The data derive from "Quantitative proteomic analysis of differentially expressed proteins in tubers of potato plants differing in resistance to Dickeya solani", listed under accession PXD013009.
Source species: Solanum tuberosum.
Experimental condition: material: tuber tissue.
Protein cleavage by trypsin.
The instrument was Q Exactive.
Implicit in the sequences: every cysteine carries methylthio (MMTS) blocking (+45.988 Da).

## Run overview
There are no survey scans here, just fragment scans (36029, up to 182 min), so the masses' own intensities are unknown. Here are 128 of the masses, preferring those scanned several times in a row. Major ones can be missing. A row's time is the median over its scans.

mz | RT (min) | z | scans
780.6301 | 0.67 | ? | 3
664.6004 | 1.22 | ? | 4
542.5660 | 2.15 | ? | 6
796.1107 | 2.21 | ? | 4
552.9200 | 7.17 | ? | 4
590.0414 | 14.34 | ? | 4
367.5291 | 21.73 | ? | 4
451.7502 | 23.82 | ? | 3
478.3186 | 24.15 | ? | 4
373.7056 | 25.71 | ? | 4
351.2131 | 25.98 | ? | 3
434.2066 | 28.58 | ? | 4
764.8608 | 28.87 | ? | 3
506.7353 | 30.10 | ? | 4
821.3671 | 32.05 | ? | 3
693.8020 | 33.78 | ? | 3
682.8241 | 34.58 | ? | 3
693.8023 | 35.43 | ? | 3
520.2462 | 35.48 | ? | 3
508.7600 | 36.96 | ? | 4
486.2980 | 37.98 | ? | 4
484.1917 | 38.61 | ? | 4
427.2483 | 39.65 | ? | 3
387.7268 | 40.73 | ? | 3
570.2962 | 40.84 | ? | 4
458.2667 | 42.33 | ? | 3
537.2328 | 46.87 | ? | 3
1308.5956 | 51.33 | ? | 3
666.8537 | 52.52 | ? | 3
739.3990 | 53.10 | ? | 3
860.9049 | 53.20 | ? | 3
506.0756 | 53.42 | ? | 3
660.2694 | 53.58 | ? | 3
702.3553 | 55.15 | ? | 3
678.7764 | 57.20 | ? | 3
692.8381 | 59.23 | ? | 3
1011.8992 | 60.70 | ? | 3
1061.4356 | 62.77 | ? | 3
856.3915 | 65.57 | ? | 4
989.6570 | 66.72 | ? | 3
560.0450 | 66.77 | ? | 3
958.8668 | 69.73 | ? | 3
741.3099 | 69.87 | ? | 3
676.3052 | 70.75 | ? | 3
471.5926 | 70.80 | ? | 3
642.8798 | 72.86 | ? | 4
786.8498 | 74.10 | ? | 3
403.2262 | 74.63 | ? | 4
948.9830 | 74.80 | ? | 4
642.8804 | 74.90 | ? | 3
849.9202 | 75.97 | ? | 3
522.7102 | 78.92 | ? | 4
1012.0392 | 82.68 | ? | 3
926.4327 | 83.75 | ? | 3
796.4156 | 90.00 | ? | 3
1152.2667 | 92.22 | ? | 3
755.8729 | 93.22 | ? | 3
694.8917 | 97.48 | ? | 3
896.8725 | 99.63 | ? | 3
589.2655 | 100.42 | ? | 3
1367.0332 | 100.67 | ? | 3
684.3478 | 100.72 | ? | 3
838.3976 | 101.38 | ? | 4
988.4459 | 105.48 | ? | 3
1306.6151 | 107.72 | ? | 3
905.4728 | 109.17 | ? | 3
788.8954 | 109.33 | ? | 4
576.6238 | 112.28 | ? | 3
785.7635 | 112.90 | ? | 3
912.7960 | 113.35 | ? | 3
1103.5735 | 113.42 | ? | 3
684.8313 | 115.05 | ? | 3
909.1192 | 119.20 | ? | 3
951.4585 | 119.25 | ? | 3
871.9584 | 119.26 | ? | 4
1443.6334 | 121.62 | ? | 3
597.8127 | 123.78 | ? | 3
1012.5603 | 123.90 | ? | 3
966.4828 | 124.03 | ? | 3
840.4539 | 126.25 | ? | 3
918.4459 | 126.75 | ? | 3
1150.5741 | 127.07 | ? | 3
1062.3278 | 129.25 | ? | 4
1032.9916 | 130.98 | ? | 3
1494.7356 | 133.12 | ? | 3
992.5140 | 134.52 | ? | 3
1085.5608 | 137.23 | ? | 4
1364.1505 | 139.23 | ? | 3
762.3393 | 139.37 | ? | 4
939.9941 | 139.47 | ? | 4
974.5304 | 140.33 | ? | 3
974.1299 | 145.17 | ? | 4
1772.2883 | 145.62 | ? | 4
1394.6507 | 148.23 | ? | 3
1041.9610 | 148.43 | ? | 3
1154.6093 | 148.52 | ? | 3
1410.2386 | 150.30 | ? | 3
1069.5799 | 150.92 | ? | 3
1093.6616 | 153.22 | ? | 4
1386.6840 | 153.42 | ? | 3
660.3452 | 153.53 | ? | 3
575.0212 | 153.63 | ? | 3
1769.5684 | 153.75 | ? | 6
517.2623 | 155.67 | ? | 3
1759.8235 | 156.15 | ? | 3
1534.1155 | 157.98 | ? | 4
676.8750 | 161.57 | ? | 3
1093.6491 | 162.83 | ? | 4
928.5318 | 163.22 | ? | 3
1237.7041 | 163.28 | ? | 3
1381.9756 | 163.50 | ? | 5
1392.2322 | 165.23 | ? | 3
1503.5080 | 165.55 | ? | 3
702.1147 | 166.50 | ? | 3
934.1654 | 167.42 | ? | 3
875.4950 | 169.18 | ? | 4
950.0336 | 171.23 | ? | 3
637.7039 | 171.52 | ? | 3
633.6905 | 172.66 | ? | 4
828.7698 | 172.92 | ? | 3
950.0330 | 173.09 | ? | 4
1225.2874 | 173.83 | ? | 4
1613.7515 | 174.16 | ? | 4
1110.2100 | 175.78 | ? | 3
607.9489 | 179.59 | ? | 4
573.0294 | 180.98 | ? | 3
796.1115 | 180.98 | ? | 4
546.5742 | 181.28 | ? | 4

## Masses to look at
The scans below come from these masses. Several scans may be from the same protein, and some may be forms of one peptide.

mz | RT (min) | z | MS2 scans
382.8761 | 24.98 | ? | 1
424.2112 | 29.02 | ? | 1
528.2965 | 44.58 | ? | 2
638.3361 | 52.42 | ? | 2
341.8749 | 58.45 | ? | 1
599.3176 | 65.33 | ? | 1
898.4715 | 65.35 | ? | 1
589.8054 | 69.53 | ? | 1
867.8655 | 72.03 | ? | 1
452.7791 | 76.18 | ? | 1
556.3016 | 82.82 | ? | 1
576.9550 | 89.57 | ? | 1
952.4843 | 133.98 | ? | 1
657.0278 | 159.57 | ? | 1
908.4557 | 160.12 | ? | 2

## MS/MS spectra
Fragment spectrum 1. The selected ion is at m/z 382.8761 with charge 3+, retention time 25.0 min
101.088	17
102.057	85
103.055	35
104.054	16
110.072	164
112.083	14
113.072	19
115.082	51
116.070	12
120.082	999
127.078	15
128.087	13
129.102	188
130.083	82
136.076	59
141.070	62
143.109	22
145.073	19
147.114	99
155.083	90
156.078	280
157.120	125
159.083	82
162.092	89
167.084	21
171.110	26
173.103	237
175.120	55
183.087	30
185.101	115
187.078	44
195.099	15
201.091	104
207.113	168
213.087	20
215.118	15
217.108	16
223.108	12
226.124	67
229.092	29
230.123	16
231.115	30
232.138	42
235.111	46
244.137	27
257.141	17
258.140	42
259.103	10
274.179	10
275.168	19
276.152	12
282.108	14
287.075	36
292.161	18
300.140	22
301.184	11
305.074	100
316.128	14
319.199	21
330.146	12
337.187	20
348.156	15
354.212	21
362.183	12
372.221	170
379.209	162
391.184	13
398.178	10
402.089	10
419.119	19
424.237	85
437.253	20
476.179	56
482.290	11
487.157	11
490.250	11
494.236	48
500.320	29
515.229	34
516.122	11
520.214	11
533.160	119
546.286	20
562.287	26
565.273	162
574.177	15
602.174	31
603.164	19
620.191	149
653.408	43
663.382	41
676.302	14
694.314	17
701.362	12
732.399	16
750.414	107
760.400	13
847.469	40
Assignment: LADPSYKPQK
Est. probability: 90%
Fragment annotation:
mz,ion
147.114,y1
275.168,y2
372.221,y3
500.320,y4
663.382,y5
750.414,y6
847.469,y7
424.237,y7++
129.102,y1-H2O
258.140,y2-NH3
354.212,y3-H2O
732.399,y6-H2O
136.076,imm(Y)

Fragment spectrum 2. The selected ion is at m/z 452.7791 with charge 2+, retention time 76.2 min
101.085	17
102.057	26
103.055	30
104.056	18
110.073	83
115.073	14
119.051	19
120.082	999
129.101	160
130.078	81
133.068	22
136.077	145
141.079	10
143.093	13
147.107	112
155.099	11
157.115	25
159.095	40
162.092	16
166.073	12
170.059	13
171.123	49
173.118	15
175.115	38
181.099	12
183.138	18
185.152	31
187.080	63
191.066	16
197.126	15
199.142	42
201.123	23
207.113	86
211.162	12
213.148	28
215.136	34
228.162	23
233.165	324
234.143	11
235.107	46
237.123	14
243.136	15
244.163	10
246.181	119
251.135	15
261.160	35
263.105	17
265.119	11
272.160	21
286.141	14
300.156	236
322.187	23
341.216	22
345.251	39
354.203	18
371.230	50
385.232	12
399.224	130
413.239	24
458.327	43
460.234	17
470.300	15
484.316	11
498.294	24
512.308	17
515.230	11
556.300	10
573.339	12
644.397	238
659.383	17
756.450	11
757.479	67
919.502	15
Assignment: FLGELVVK
Est. probability: 95%
Fragment annotation:
mz,ion
246.181,y2
345.251,y3
458.327,y4
644.397,y6
757.479,y7
261.160,b2
659.383,b6
129.101,y1-H2O
233.165,a2
199.142,VV internal
243.136,EL internal
300.156,LGE internal
399.224,GELV internal
413.239,LGEL internal
120.082,imm(F)

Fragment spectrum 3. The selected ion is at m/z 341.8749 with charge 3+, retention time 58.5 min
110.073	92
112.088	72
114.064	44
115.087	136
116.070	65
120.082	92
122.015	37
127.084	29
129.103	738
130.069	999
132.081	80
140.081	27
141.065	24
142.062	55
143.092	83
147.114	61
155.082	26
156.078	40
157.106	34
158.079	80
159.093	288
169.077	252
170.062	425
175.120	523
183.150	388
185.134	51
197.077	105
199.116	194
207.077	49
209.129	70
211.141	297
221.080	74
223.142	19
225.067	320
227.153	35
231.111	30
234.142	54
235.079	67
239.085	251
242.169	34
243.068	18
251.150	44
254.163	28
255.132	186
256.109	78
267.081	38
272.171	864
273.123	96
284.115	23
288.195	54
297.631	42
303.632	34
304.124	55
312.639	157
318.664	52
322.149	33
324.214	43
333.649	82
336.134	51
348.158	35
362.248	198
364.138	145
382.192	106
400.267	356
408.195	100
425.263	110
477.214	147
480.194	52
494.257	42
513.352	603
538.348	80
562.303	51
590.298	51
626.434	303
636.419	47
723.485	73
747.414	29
Assignment: NWPLIKPR
Est. probability: 98%
Fragment annotation:
mz,ion
175.120,y1
272.171,y2
400.267,y3
513.352,y4
626.434,y5
723.485,y6
362.248,y6++
254.163,y2-H2O
112.088,imm(R-NH3)
159.093,imm(W)

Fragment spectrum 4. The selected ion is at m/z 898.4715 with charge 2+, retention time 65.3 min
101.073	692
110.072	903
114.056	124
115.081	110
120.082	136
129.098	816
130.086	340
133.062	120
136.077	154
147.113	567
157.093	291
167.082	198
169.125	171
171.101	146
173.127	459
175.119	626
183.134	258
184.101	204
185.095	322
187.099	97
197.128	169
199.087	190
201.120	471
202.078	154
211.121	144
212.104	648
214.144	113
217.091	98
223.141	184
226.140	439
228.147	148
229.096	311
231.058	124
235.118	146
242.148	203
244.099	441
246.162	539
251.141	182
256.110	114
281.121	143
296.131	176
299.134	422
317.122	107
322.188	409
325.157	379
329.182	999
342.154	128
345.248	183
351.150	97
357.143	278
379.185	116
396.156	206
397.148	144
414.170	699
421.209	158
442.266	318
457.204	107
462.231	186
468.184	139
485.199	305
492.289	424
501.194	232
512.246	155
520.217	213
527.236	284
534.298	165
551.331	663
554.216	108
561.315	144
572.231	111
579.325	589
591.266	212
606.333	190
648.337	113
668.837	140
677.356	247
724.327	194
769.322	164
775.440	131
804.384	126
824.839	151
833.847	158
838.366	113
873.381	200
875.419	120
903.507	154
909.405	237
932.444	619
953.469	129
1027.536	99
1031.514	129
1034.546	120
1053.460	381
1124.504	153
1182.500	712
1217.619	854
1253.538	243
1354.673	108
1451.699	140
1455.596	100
Assignment: SLQLHPVQMNSTDVVK
Est. probability: 99%
Fragment annotation:
mz,ion
147.113,y1
345.248,y3
561.315,y5
1217.619,y11
1354.673,y12
201.120,b2
329.182,b3
442.266,b4
579.325,b5
775.440,b7
903.507,b8
1034.546,b9
668.837,b12++
1451.699,b13
130.086,y1-NH3
875.419,y8-H2O
173.127,a2
551.331,a5
110.072,imm(H)

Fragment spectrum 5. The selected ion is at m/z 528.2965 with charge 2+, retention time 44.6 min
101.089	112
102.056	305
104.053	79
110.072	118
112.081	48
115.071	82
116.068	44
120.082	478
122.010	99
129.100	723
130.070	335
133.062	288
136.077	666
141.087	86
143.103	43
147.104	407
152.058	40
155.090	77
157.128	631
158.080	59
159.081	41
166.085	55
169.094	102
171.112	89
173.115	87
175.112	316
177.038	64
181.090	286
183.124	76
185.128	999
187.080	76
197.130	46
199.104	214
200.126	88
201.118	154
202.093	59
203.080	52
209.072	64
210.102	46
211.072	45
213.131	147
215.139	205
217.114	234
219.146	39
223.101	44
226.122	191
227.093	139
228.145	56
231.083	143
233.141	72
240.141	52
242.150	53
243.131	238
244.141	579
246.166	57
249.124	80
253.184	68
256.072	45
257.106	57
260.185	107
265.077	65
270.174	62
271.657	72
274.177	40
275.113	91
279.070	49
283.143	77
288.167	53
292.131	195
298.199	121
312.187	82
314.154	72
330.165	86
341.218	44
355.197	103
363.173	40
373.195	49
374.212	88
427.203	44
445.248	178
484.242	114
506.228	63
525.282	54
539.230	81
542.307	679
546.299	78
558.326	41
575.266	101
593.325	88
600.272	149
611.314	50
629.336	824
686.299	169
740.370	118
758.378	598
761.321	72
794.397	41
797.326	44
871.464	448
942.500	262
Assignment: IALESPAGAAR
Est. probability: 99%
Fragment annotation:
mz,ion
374.212,y4
445.248,y5
542.307,y6
271.657,y6++
629.336,y7
758.378,y8
871.464,y9
942.500,y10
185.128,b2
228.145,y2-H2O
525.282,y6-NH3
740.370,y8-H2O
593.325,b6-H2O
330.165,LES internal
102.056,imm(E)

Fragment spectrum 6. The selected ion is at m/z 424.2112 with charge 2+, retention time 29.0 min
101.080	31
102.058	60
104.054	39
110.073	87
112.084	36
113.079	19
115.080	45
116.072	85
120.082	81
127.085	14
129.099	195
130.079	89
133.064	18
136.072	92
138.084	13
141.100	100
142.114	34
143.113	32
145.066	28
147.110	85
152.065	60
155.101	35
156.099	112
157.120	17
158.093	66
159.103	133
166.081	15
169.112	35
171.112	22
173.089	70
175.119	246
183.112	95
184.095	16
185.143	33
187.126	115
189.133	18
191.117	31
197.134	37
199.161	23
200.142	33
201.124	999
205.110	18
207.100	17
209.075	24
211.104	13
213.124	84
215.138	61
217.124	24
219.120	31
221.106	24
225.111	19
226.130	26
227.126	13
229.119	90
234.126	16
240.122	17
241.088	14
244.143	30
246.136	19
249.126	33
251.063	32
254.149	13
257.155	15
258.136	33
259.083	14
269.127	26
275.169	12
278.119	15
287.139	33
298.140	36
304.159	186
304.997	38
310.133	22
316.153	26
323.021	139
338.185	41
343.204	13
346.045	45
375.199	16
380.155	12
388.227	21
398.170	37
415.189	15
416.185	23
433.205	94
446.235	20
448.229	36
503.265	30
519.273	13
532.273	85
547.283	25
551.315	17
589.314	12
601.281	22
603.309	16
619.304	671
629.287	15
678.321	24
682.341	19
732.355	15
Assignment: DISVEER
Est. probability: 95%
Fragment annotation:
mz,ion
175.119,y1
304.159,y2
433.205,y3
532.273,y4
619.304,y5
229.119,b2
316.153,b3
158.093,y1-NH3
287.139,y2-NH3
415.189,y3-H2O
211.104,b2-H2O
298.140,b3-H2O
201.124,a2

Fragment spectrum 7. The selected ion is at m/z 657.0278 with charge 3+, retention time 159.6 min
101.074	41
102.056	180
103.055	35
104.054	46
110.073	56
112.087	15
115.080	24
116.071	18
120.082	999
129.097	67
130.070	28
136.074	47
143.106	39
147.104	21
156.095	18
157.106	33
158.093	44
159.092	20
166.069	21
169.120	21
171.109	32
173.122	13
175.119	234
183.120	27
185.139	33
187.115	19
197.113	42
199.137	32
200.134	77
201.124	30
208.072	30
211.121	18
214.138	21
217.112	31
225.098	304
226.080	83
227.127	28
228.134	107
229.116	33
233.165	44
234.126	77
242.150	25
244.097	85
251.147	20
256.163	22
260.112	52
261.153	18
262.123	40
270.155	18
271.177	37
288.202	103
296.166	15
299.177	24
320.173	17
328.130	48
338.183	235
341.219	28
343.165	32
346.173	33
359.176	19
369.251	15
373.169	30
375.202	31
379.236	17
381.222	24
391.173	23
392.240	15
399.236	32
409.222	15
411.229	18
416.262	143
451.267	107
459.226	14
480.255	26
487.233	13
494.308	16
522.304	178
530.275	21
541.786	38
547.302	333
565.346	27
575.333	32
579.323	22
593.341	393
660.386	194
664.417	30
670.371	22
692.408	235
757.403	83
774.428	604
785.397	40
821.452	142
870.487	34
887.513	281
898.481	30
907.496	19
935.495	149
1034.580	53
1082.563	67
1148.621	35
Assignment: SHILAAVENFLNLMQIR
Est. probability: 99%
Fragment annotation:
mz,ion
175.119,y1
288.202,y2
416.262,y3
547.302,y4
660.386,y5
774.428,y6
887.513,y7
1034.580,y8
1148.621,y9
225.098,b2
338.183,b3
451.267,b4
522.304,b5
593.341,b6
692.408,b7
821.452,b8
411.229,b8++
935.495,b9
1082.563,b10
541.786,b10++
158.093,y1-NH3
271.177,y2-NH3
399.236,y3-NH3
530.275,y4-NH3
757.403,y6-NH3
870.487,y7-NH3
320.173,b3-H2O
575.333,b6-H2O
494.308,a5
565.346,a6
664.417,a7
907.496,a9
228.134,LN internal
242.150,QI internal
256.163,LAA internal
341.219,LNL internal
359.176,NLM internal
369.251,ILAA internal
375.202,NFL internal
487.233,NLMQ internal
102.056,imm(E)
104.054,imm(M)
110.073,imm(H)
112.087,imm(R-NH3)
120.082,imm(F)

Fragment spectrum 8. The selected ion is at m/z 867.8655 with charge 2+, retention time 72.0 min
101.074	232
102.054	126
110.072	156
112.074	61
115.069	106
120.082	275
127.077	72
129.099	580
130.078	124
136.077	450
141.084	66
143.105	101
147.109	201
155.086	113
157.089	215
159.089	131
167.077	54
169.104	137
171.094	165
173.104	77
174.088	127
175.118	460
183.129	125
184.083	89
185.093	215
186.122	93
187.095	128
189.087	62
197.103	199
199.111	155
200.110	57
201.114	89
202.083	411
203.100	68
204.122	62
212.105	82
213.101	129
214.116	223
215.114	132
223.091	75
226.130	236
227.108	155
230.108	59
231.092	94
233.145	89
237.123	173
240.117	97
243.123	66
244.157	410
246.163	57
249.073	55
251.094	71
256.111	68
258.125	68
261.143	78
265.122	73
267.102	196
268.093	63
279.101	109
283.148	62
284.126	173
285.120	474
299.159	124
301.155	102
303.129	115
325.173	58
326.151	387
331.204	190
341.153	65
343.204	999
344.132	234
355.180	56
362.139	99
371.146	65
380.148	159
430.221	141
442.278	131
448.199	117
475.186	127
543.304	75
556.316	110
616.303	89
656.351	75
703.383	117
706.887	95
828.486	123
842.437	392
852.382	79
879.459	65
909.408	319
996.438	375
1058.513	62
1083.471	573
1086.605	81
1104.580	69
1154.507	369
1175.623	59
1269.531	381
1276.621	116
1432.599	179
Assignment: NSTYDASSGCFNVPAR
Est. probability: 99%
Fragment annotation:
mz,ion
175.118,y1
343.204,y3
442.278,y4
556.316,y5
703.383,y6
852.382,y7
909.408,y8
996.438,y9
1083.471,y10
1154.507,y11
1269.531,y12
1432.599,y13
202.083,b2
303.129,b3
285.120,b3-H2O
174.088,a2
380.148,TYD internal
120.082,imm(F)
136.077,imm(Y)

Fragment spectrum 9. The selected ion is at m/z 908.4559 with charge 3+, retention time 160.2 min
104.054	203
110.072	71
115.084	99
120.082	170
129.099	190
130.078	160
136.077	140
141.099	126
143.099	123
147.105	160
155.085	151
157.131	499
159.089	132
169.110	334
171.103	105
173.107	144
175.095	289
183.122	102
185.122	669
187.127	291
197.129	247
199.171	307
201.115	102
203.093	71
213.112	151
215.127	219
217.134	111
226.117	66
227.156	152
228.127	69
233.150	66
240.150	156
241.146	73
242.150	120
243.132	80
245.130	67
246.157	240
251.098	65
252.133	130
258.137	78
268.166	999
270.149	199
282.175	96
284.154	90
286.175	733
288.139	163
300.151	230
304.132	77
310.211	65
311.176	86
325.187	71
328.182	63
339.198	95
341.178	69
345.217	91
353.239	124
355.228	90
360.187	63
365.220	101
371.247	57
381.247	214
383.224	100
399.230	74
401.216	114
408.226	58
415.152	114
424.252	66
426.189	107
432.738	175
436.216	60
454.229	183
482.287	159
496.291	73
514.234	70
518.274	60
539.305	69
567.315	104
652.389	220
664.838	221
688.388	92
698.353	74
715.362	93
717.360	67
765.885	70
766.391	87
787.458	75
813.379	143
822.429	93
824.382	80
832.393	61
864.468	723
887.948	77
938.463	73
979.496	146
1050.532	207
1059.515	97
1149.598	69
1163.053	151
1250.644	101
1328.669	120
Assignment: AITLPGIGEIMDMMTVADPDAVHAVR
Est. probability: 90%
Fragment annotation:
mz,ion
482.287,y4
652.389,y6
864.468,y8
432.738,y8++
979.496,y9
1050.532,y10
1149.598,y11
1250.644,y12
1163.053,y22++
286.175,b3
268.166,b3-H2O
381.247,b4-H2O
157.131,a2
325.187,PGIG internal
454.229,PGIGE internal
567.315,PGIGEI internal
104.054,imm(M)
110.072,imm(H)

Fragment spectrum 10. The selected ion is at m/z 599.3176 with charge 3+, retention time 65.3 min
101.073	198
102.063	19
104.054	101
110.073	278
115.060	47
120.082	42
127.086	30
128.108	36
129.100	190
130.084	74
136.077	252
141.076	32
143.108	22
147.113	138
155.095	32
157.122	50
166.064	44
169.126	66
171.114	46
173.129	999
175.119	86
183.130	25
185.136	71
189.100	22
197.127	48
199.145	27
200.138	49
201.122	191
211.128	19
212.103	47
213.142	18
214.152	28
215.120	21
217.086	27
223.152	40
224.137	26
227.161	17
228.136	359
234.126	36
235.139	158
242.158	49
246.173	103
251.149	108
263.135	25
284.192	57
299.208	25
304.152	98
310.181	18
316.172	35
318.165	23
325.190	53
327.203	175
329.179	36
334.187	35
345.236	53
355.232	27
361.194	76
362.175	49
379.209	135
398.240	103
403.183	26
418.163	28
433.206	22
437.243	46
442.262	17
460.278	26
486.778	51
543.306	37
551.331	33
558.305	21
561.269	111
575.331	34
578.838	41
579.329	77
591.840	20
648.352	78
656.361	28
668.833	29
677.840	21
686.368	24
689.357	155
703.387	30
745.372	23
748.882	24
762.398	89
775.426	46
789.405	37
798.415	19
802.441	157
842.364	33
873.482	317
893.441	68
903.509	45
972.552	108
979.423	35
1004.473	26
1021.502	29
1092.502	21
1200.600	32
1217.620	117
The same neutral mass as scan 4, at another charge and at about the same time. The peaks in common include scan 4's b2, b3, b4, b5, b8, b12++, y1 and y11.
Assignment: SLQLHPVQMNSTDVVK
Est. probability: 99%
Fragment annotation:
mz,ion
147.113,y1
173.129,y3++
460.278,y4
648.352,y6
762.398,y7
893.441,y8
1021.502,y9
1217.620,y11
677.840,y12++
798.415,y14++
201.122,b2
329.179,b3
442.262,b4
579.329,b5
903.509,b8
668.833,b12++
543.306,y5-H2O
316.172,y6-NH3++
745.372,y7-NH3
1004.473,y9-NH3
1200.600,y11-NH3
789.405,y14-H2O++
551.331,a5
325.190,PVQ internal
334.187,HPV internal
355.232,LQL internal
379.209,QLH internal
403.183,STDV internal
104.054,imm(M)
110.073,imm(H)

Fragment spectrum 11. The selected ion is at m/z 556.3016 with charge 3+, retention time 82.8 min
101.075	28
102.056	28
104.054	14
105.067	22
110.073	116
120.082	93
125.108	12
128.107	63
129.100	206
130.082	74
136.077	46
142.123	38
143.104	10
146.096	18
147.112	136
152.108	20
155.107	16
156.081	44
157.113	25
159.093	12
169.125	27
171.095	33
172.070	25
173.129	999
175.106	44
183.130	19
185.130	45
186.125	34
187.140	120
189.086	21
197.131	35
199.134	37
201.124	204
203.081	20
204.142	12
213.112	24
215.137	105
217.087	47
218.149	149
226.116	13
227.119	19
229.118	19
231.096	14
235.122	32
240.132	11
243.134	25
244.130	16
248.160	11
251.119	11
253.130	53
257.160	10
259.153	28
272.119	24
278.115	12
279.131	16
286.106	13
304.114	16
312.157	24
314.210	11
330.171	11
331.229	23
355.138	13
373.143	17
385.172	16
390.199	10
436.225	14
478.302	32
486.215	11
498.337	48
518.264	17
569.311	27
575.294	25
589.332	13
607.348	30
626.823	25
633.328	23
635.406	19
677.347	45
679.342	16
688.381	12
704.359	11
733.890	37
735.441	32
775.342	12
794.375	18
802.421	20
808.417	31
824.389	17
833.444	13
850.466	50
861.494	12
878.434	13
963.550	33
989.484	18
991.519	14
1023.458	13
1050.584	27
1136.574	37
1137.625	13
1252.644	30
Assignment: SILTDSSLDKEFIAK
Est. probability: 99%
Fragment annotation:
mz,ion
147.112,y1
218.149,y2
331.229,y3
478.302,y4
607.348,y5
735.441,y6
850.466,y7
963.550,y8
1050.584,y9
1137.625,y10
569.311,y10++
1252.644,y11
626.823,y11++
677.347,y12++
733.890,y13++
201.124,b2
314.210,b3
589.332,y5-H2O
833.444,y7-NH3
173.129,a2
185.130,IA internal
215.137,LT internal
229.118,LD internal
244.130,DK internal
286.106,TDS-H2O internal
304.114,TDS internal
390.199,EFI internal
102.056,imm(E)
120.082,imm(F)

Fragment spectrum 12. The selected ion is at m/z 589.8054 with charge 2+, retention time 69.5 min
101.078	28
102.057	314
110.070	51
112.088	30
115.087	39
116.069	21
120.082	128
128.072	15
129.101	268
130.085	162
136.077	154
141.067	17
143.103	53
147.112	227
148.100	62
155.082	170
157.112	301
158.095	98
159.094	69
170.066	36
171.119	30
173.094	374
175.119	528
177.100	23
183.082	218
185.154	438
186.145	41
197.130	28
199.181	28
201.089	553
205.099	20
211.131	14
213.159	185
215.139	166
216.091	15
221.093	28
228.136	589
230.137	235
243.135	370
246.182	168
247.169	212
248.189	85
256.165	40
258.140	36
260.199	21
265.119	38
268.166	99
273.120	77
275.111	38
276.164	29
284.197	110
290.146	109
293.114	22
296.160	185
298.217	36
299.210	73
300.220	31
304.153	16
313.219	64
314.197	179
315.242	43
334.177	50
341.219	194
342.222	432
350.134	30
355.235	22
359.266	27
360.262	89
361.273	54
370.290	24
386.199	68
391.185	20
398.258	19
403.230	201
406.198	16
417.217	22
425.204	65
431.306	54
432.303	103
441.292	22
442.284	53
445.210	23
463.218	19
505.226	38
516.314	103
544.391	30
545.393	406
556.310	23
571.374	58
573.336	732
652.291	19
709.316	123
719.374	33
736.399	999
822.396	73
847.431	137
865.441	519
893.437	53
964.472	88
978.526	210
Assignment: EALEYGLIDR
Est. probability: 99%
Fragment annotation:
mz,ion
175.119,y1
290.146,y2
403.230,y3
516.314,y4
573.336,y5
736.399,y6
865.441,y7
978.526,y8
201.089,b2
273.120,y2-NH3
556.310,y5-NH3
719.374,y6-NH3
847.431,y7-H2O
296.160,b3-H2O
425.204,b4-H2O
102.057,a1
173.094,a2
215.139,LE-CO internal
221.093,YG internal
243.135,LE internal
265.119,EY-CO internal
284.197,GLI internal
293.114,EY internal
334.177,YGL internal
350.134,EYG internal
406.198,LEY internal
463.218,LEYG internal
112.088,imm(R-NH3)
136.077,imm(Y)

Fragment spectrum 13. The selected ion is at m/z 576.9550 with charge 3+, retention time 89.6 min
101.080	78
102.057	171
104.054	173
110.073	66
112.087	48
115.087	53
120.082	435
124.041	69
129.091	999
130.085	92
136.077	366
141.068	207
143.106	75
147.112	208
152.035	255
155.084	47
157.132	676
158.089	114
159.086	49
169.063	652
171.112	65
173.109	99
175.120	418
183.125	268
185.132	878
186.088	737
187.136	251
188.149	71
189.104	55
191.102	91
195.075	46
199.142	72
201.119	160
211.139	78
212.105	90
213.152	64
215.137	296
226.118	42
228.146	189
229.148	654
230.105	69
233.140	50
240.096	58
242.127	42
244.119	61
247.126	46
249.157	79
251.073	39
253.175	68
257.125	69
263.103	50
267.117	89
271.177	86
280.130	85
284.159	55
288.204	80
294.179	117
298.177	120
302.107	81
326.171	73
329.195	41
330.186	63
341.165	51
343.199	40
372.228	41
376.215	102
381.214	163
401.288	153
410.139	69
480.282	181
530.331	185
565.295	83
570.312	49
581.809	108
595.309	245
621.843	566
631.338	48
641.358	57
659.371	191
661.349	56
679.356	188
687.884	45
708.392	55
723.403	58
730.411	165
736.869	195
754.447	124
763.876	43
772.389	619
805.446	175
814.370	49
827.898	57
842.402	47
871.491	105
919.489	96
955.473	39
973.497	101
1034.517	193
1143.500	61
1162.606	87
Assignment: GQADDIRNEAEELLR
Est. probability: 99%
Fragment annotation:
mz,ion
175.120,y1
288.204,y2
401.288,y3
530.331,y4
659.371,y5
330.186,y5++
730.411,y6
973.497,y8
565.295,y9++
621.843,y10++
679.356,y11++
736.869,y12++
772.389,y13++
186.088,b2
257.125,b3
271.177,y2-NH3
641.358,y5-H2O
955.473,y8-H2O
763.876,y13-NH3++
827.898,y14-NH3++
169.063,b2-NH3
240.096,b3-NH3
112.087,imm(R-NH3)

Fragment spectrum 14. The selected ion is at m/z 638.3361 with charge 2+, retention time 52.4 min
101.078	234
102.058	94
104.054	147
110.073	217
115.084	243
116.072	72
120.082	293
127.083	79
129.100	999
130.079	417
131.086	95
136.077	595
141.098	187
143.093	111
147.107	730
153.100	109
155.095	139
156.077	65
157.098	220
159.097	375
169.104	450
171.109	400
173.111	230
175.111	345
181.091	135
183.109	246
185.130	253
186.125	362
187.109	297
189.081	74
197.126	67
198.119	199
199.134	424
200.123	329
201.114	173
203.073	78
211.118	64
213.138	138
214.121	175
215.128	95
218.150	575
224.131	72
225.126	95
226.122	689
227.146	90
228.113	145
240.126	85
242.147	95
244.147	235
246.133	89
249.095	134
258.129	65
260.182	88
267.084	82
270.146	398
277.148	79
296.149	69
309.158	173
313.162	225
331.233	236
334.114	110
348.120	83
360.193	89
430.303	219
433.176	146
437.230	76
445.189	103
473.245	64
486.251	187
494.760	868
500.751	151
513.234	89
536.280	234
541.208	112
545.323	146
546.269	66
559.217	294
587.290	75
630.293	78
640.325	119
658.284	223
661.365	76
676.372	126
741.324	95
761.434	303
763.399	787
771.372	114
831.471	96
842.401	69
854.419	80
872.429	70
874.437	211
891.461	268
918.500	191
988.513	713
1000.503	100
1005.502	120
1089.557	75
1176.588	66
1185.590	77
Assignment: VSTPQSMDVIAK
Est. probability: 99%
Fragment annotation:
mz,ion
218.150,y2
331.233,y3
430.303,y4
545.323,y5
676.372,y6
763.399,y7
891.461,y8
988.513,y9
494.760,y9++
1089.557,y10
1176.588,y11
187.109,b2
874.437,y8-NH3
437.230,y8-H2O++
486.251,y9-NH3++
536.280,y10-H2O++
270.146,b3-H2O
433.176,SMDV internal
559.217,PQSMD internal
658.284,PQSMDV internal
104.054,imm(M)

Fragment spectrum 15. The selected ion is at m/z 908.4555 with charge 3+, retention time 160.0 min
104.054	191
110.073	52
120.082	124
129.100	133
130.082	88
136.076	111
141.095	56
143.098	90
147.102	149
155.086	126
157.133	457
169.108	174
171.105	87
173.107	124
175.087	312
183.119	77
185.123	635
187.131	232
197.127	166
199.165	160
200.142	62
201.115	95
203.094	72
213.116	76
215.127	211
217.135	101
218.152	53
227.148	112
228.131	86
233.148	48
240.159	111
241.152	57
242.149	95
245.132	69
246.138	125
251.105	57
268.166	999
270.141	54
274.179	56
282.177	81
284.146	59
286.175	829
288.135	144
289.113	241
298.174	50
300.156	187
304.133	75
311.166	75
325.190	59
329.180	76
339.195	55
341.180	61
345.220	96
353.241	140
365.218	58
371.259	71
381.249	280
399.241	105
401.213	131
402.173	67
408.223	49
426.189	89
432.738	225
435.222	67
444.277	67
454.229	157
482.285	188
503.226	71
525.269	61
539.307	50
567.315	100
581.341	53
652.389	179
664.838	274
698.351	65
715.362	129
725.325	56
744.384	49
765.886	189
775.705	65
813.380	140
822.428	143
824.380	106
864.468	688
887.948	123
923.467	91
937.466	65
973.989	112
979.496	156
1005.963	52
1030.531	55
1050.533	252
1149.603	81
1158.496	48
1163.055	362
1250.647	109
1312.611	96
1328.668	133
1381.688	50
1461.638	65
The same precursor as scan 9 and at about the same time. Shared peaks include scan 9's y6, y8, y8++, y9, y10, y11, y12 and y22++.
Assignment: AITLPGIGEIMDMMTVADPDAVHAVR
Est. probability: 90%
Fragment annotation:
mz,ion
482.285,y4
652.389,y6
864.468,y8
432.738,y8++
979.496,y9
1050.533,y10
1149.603,y11
1250.647,y12
1381.688,y13
1163.055,y22++
286.175,b3
268.166,b3-H2O
381.249,b4-H2O
157.133,a2
300.156,IGE internal
454.229,PGIGE internal
567.315,PGIGEI internal
104.054,imm(M)
110.073,imm(H)

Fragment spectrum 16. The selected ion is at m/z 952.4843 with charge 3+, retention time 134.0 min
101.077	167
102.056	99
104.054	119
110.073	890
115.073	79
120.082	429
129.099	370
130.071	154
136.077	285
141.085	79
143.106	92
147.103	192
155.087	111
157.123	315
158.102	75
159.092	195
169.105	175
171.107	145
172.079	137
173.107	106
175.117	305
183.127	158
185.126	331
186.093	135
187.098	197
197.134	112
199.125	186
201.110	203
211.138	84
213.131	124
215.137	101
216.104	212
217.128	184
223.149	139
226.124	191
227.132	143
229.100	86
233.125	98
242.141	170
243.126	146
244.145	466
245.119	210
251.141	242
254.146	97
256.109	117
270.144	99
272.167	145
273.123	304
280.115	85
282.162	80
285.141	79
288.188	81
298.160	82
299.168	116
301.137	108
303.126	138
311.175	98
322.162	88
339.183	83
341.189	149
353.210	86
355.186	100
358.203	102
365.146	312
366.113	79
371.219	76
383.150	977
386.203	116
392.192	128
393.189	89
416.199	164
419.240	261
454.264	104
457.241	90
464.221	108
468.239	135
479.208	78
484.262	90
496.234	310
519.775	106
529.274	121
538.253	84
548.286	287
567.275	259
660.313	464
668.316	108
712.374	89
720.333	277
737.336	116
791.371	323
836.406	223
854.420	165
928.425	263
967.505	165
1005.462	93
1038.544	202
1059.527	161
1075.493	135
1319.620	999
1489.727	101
Assignment: MNHLATSVIALSQGIPFFHAGDEMLR
Est. probability: 99%
Fragment annotation:
mz,ion
175.117,y1
419.240,y3
548.286,y4
720.333,y6
791.371,y7
928.425,y8
1075.493,y9
538.253,y9++
1319.620,y11
660.313,y11++
1489.727,y13
383.150,b3
496.234,b4
567.275,b5
668.316,b6
854.420,b8
967.505,b9
484.262,b9++
1038.544,b10
519.775,b10++
712.374,b14++
479.208,b4-NH3
737.336,b7-H2O
836.406,b8-H2O
468.239,a4
386.203,LSQG internal
102.056,imm(E)
104.054,imm(M)
110.073,imm(H)
120.082,imm(F)

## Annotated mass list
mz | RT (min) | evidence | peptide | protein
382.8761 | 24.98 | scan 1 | LADPSYKPQK | Pullulanase (A0ABQ7WBN9)
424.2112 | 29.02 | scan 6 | DISVEER | Pullulanase (A0ABQ7WBN9)
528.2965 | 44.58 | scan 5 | IALESPAGAAR | ATP-dependent Clp protease proteolytic subunit (A0ABQ7U658)
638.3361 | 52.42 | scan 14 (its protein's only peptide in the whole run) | VSTPQSMDVIAK | X8 domain-containing protein (A0ABQ7WIE3) (rests on one peptide)
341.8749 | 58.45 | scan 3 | NWPLIKPR | Pullulanase (A0ABQ7WBN9)
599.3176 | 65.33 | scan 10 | SLQLHPVQMNSTDVVK | Pullulanase (A0ABQ7WBN9)
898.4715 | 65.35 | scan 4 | SLQLHPVQMNSTDVVK | Pullulanase (A0ABQ7WBN9)
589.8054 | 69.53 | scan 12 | EALEYGLIDR | ATP-dependent Clp protease proteolytic subunit (A0ABQ7U658)
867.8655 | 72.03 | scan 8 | NSTYDASSGCFNVPAR | Pullulanase (A0ABQ7WBN9)
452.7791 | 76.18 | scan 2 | FLGELVVK | Peptidase M1 alanyl aminopeptidase C-terminal domain-containing protein (A0ABQ7UZZ9)
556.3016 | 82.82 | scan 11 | SILTDSSLDKEFIAK | Peptidase M1 alanyl aminopeptidase C-terminal domain-containing protein (A0ABQ7UZZ9)
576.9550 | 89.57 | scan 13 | GQADDIRNEAEELLR | ATP-dependent Clp protease proteolytic subunit (A0ABQ7U658)
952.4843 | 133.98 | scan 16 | MNHLATSVIALSQGIPFFHAGDEMLR | Pullulanase (A0ABQ7WBN9)
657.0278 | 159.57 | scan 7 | SHILAAVENFLNLMQIR | Pullulanase (A0ABQ7WBN9)
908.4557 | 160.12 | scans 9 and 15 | AITLPGIGEIMDMMTVADPDAVHAVR | Peptidase M1 alanyl aminopeptidase C-terminal domain-containing protein (A0ABQ7UZZ9)

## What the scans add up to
- Scans 1, 3, 4, 6, 7, 8, 10 and 16: 7 peptides of Pullulanase (KY290_009072, A0ABQ7WBN9). These scans cover residues 725-731, 734-759, 799-833 and 911-942 of its 951 residues.
- Scans 2, 9, 11 and 15: 3 peptides of Peptidase M1 alanyl aminopeptidase C-terminal domain-containing protein (KY290_026966, A0ABQ7UZZ9). These scans cover residues 160-200 and 365-372 of its 429 residues.
- Scans 5, 12 and 13: 3 peptides of ATP-dependent Clp protease proteolytic subunit (KY290_035449, A0ABQ7U658). These scans cover residues 200-225 and 259-268 of its 289 residues.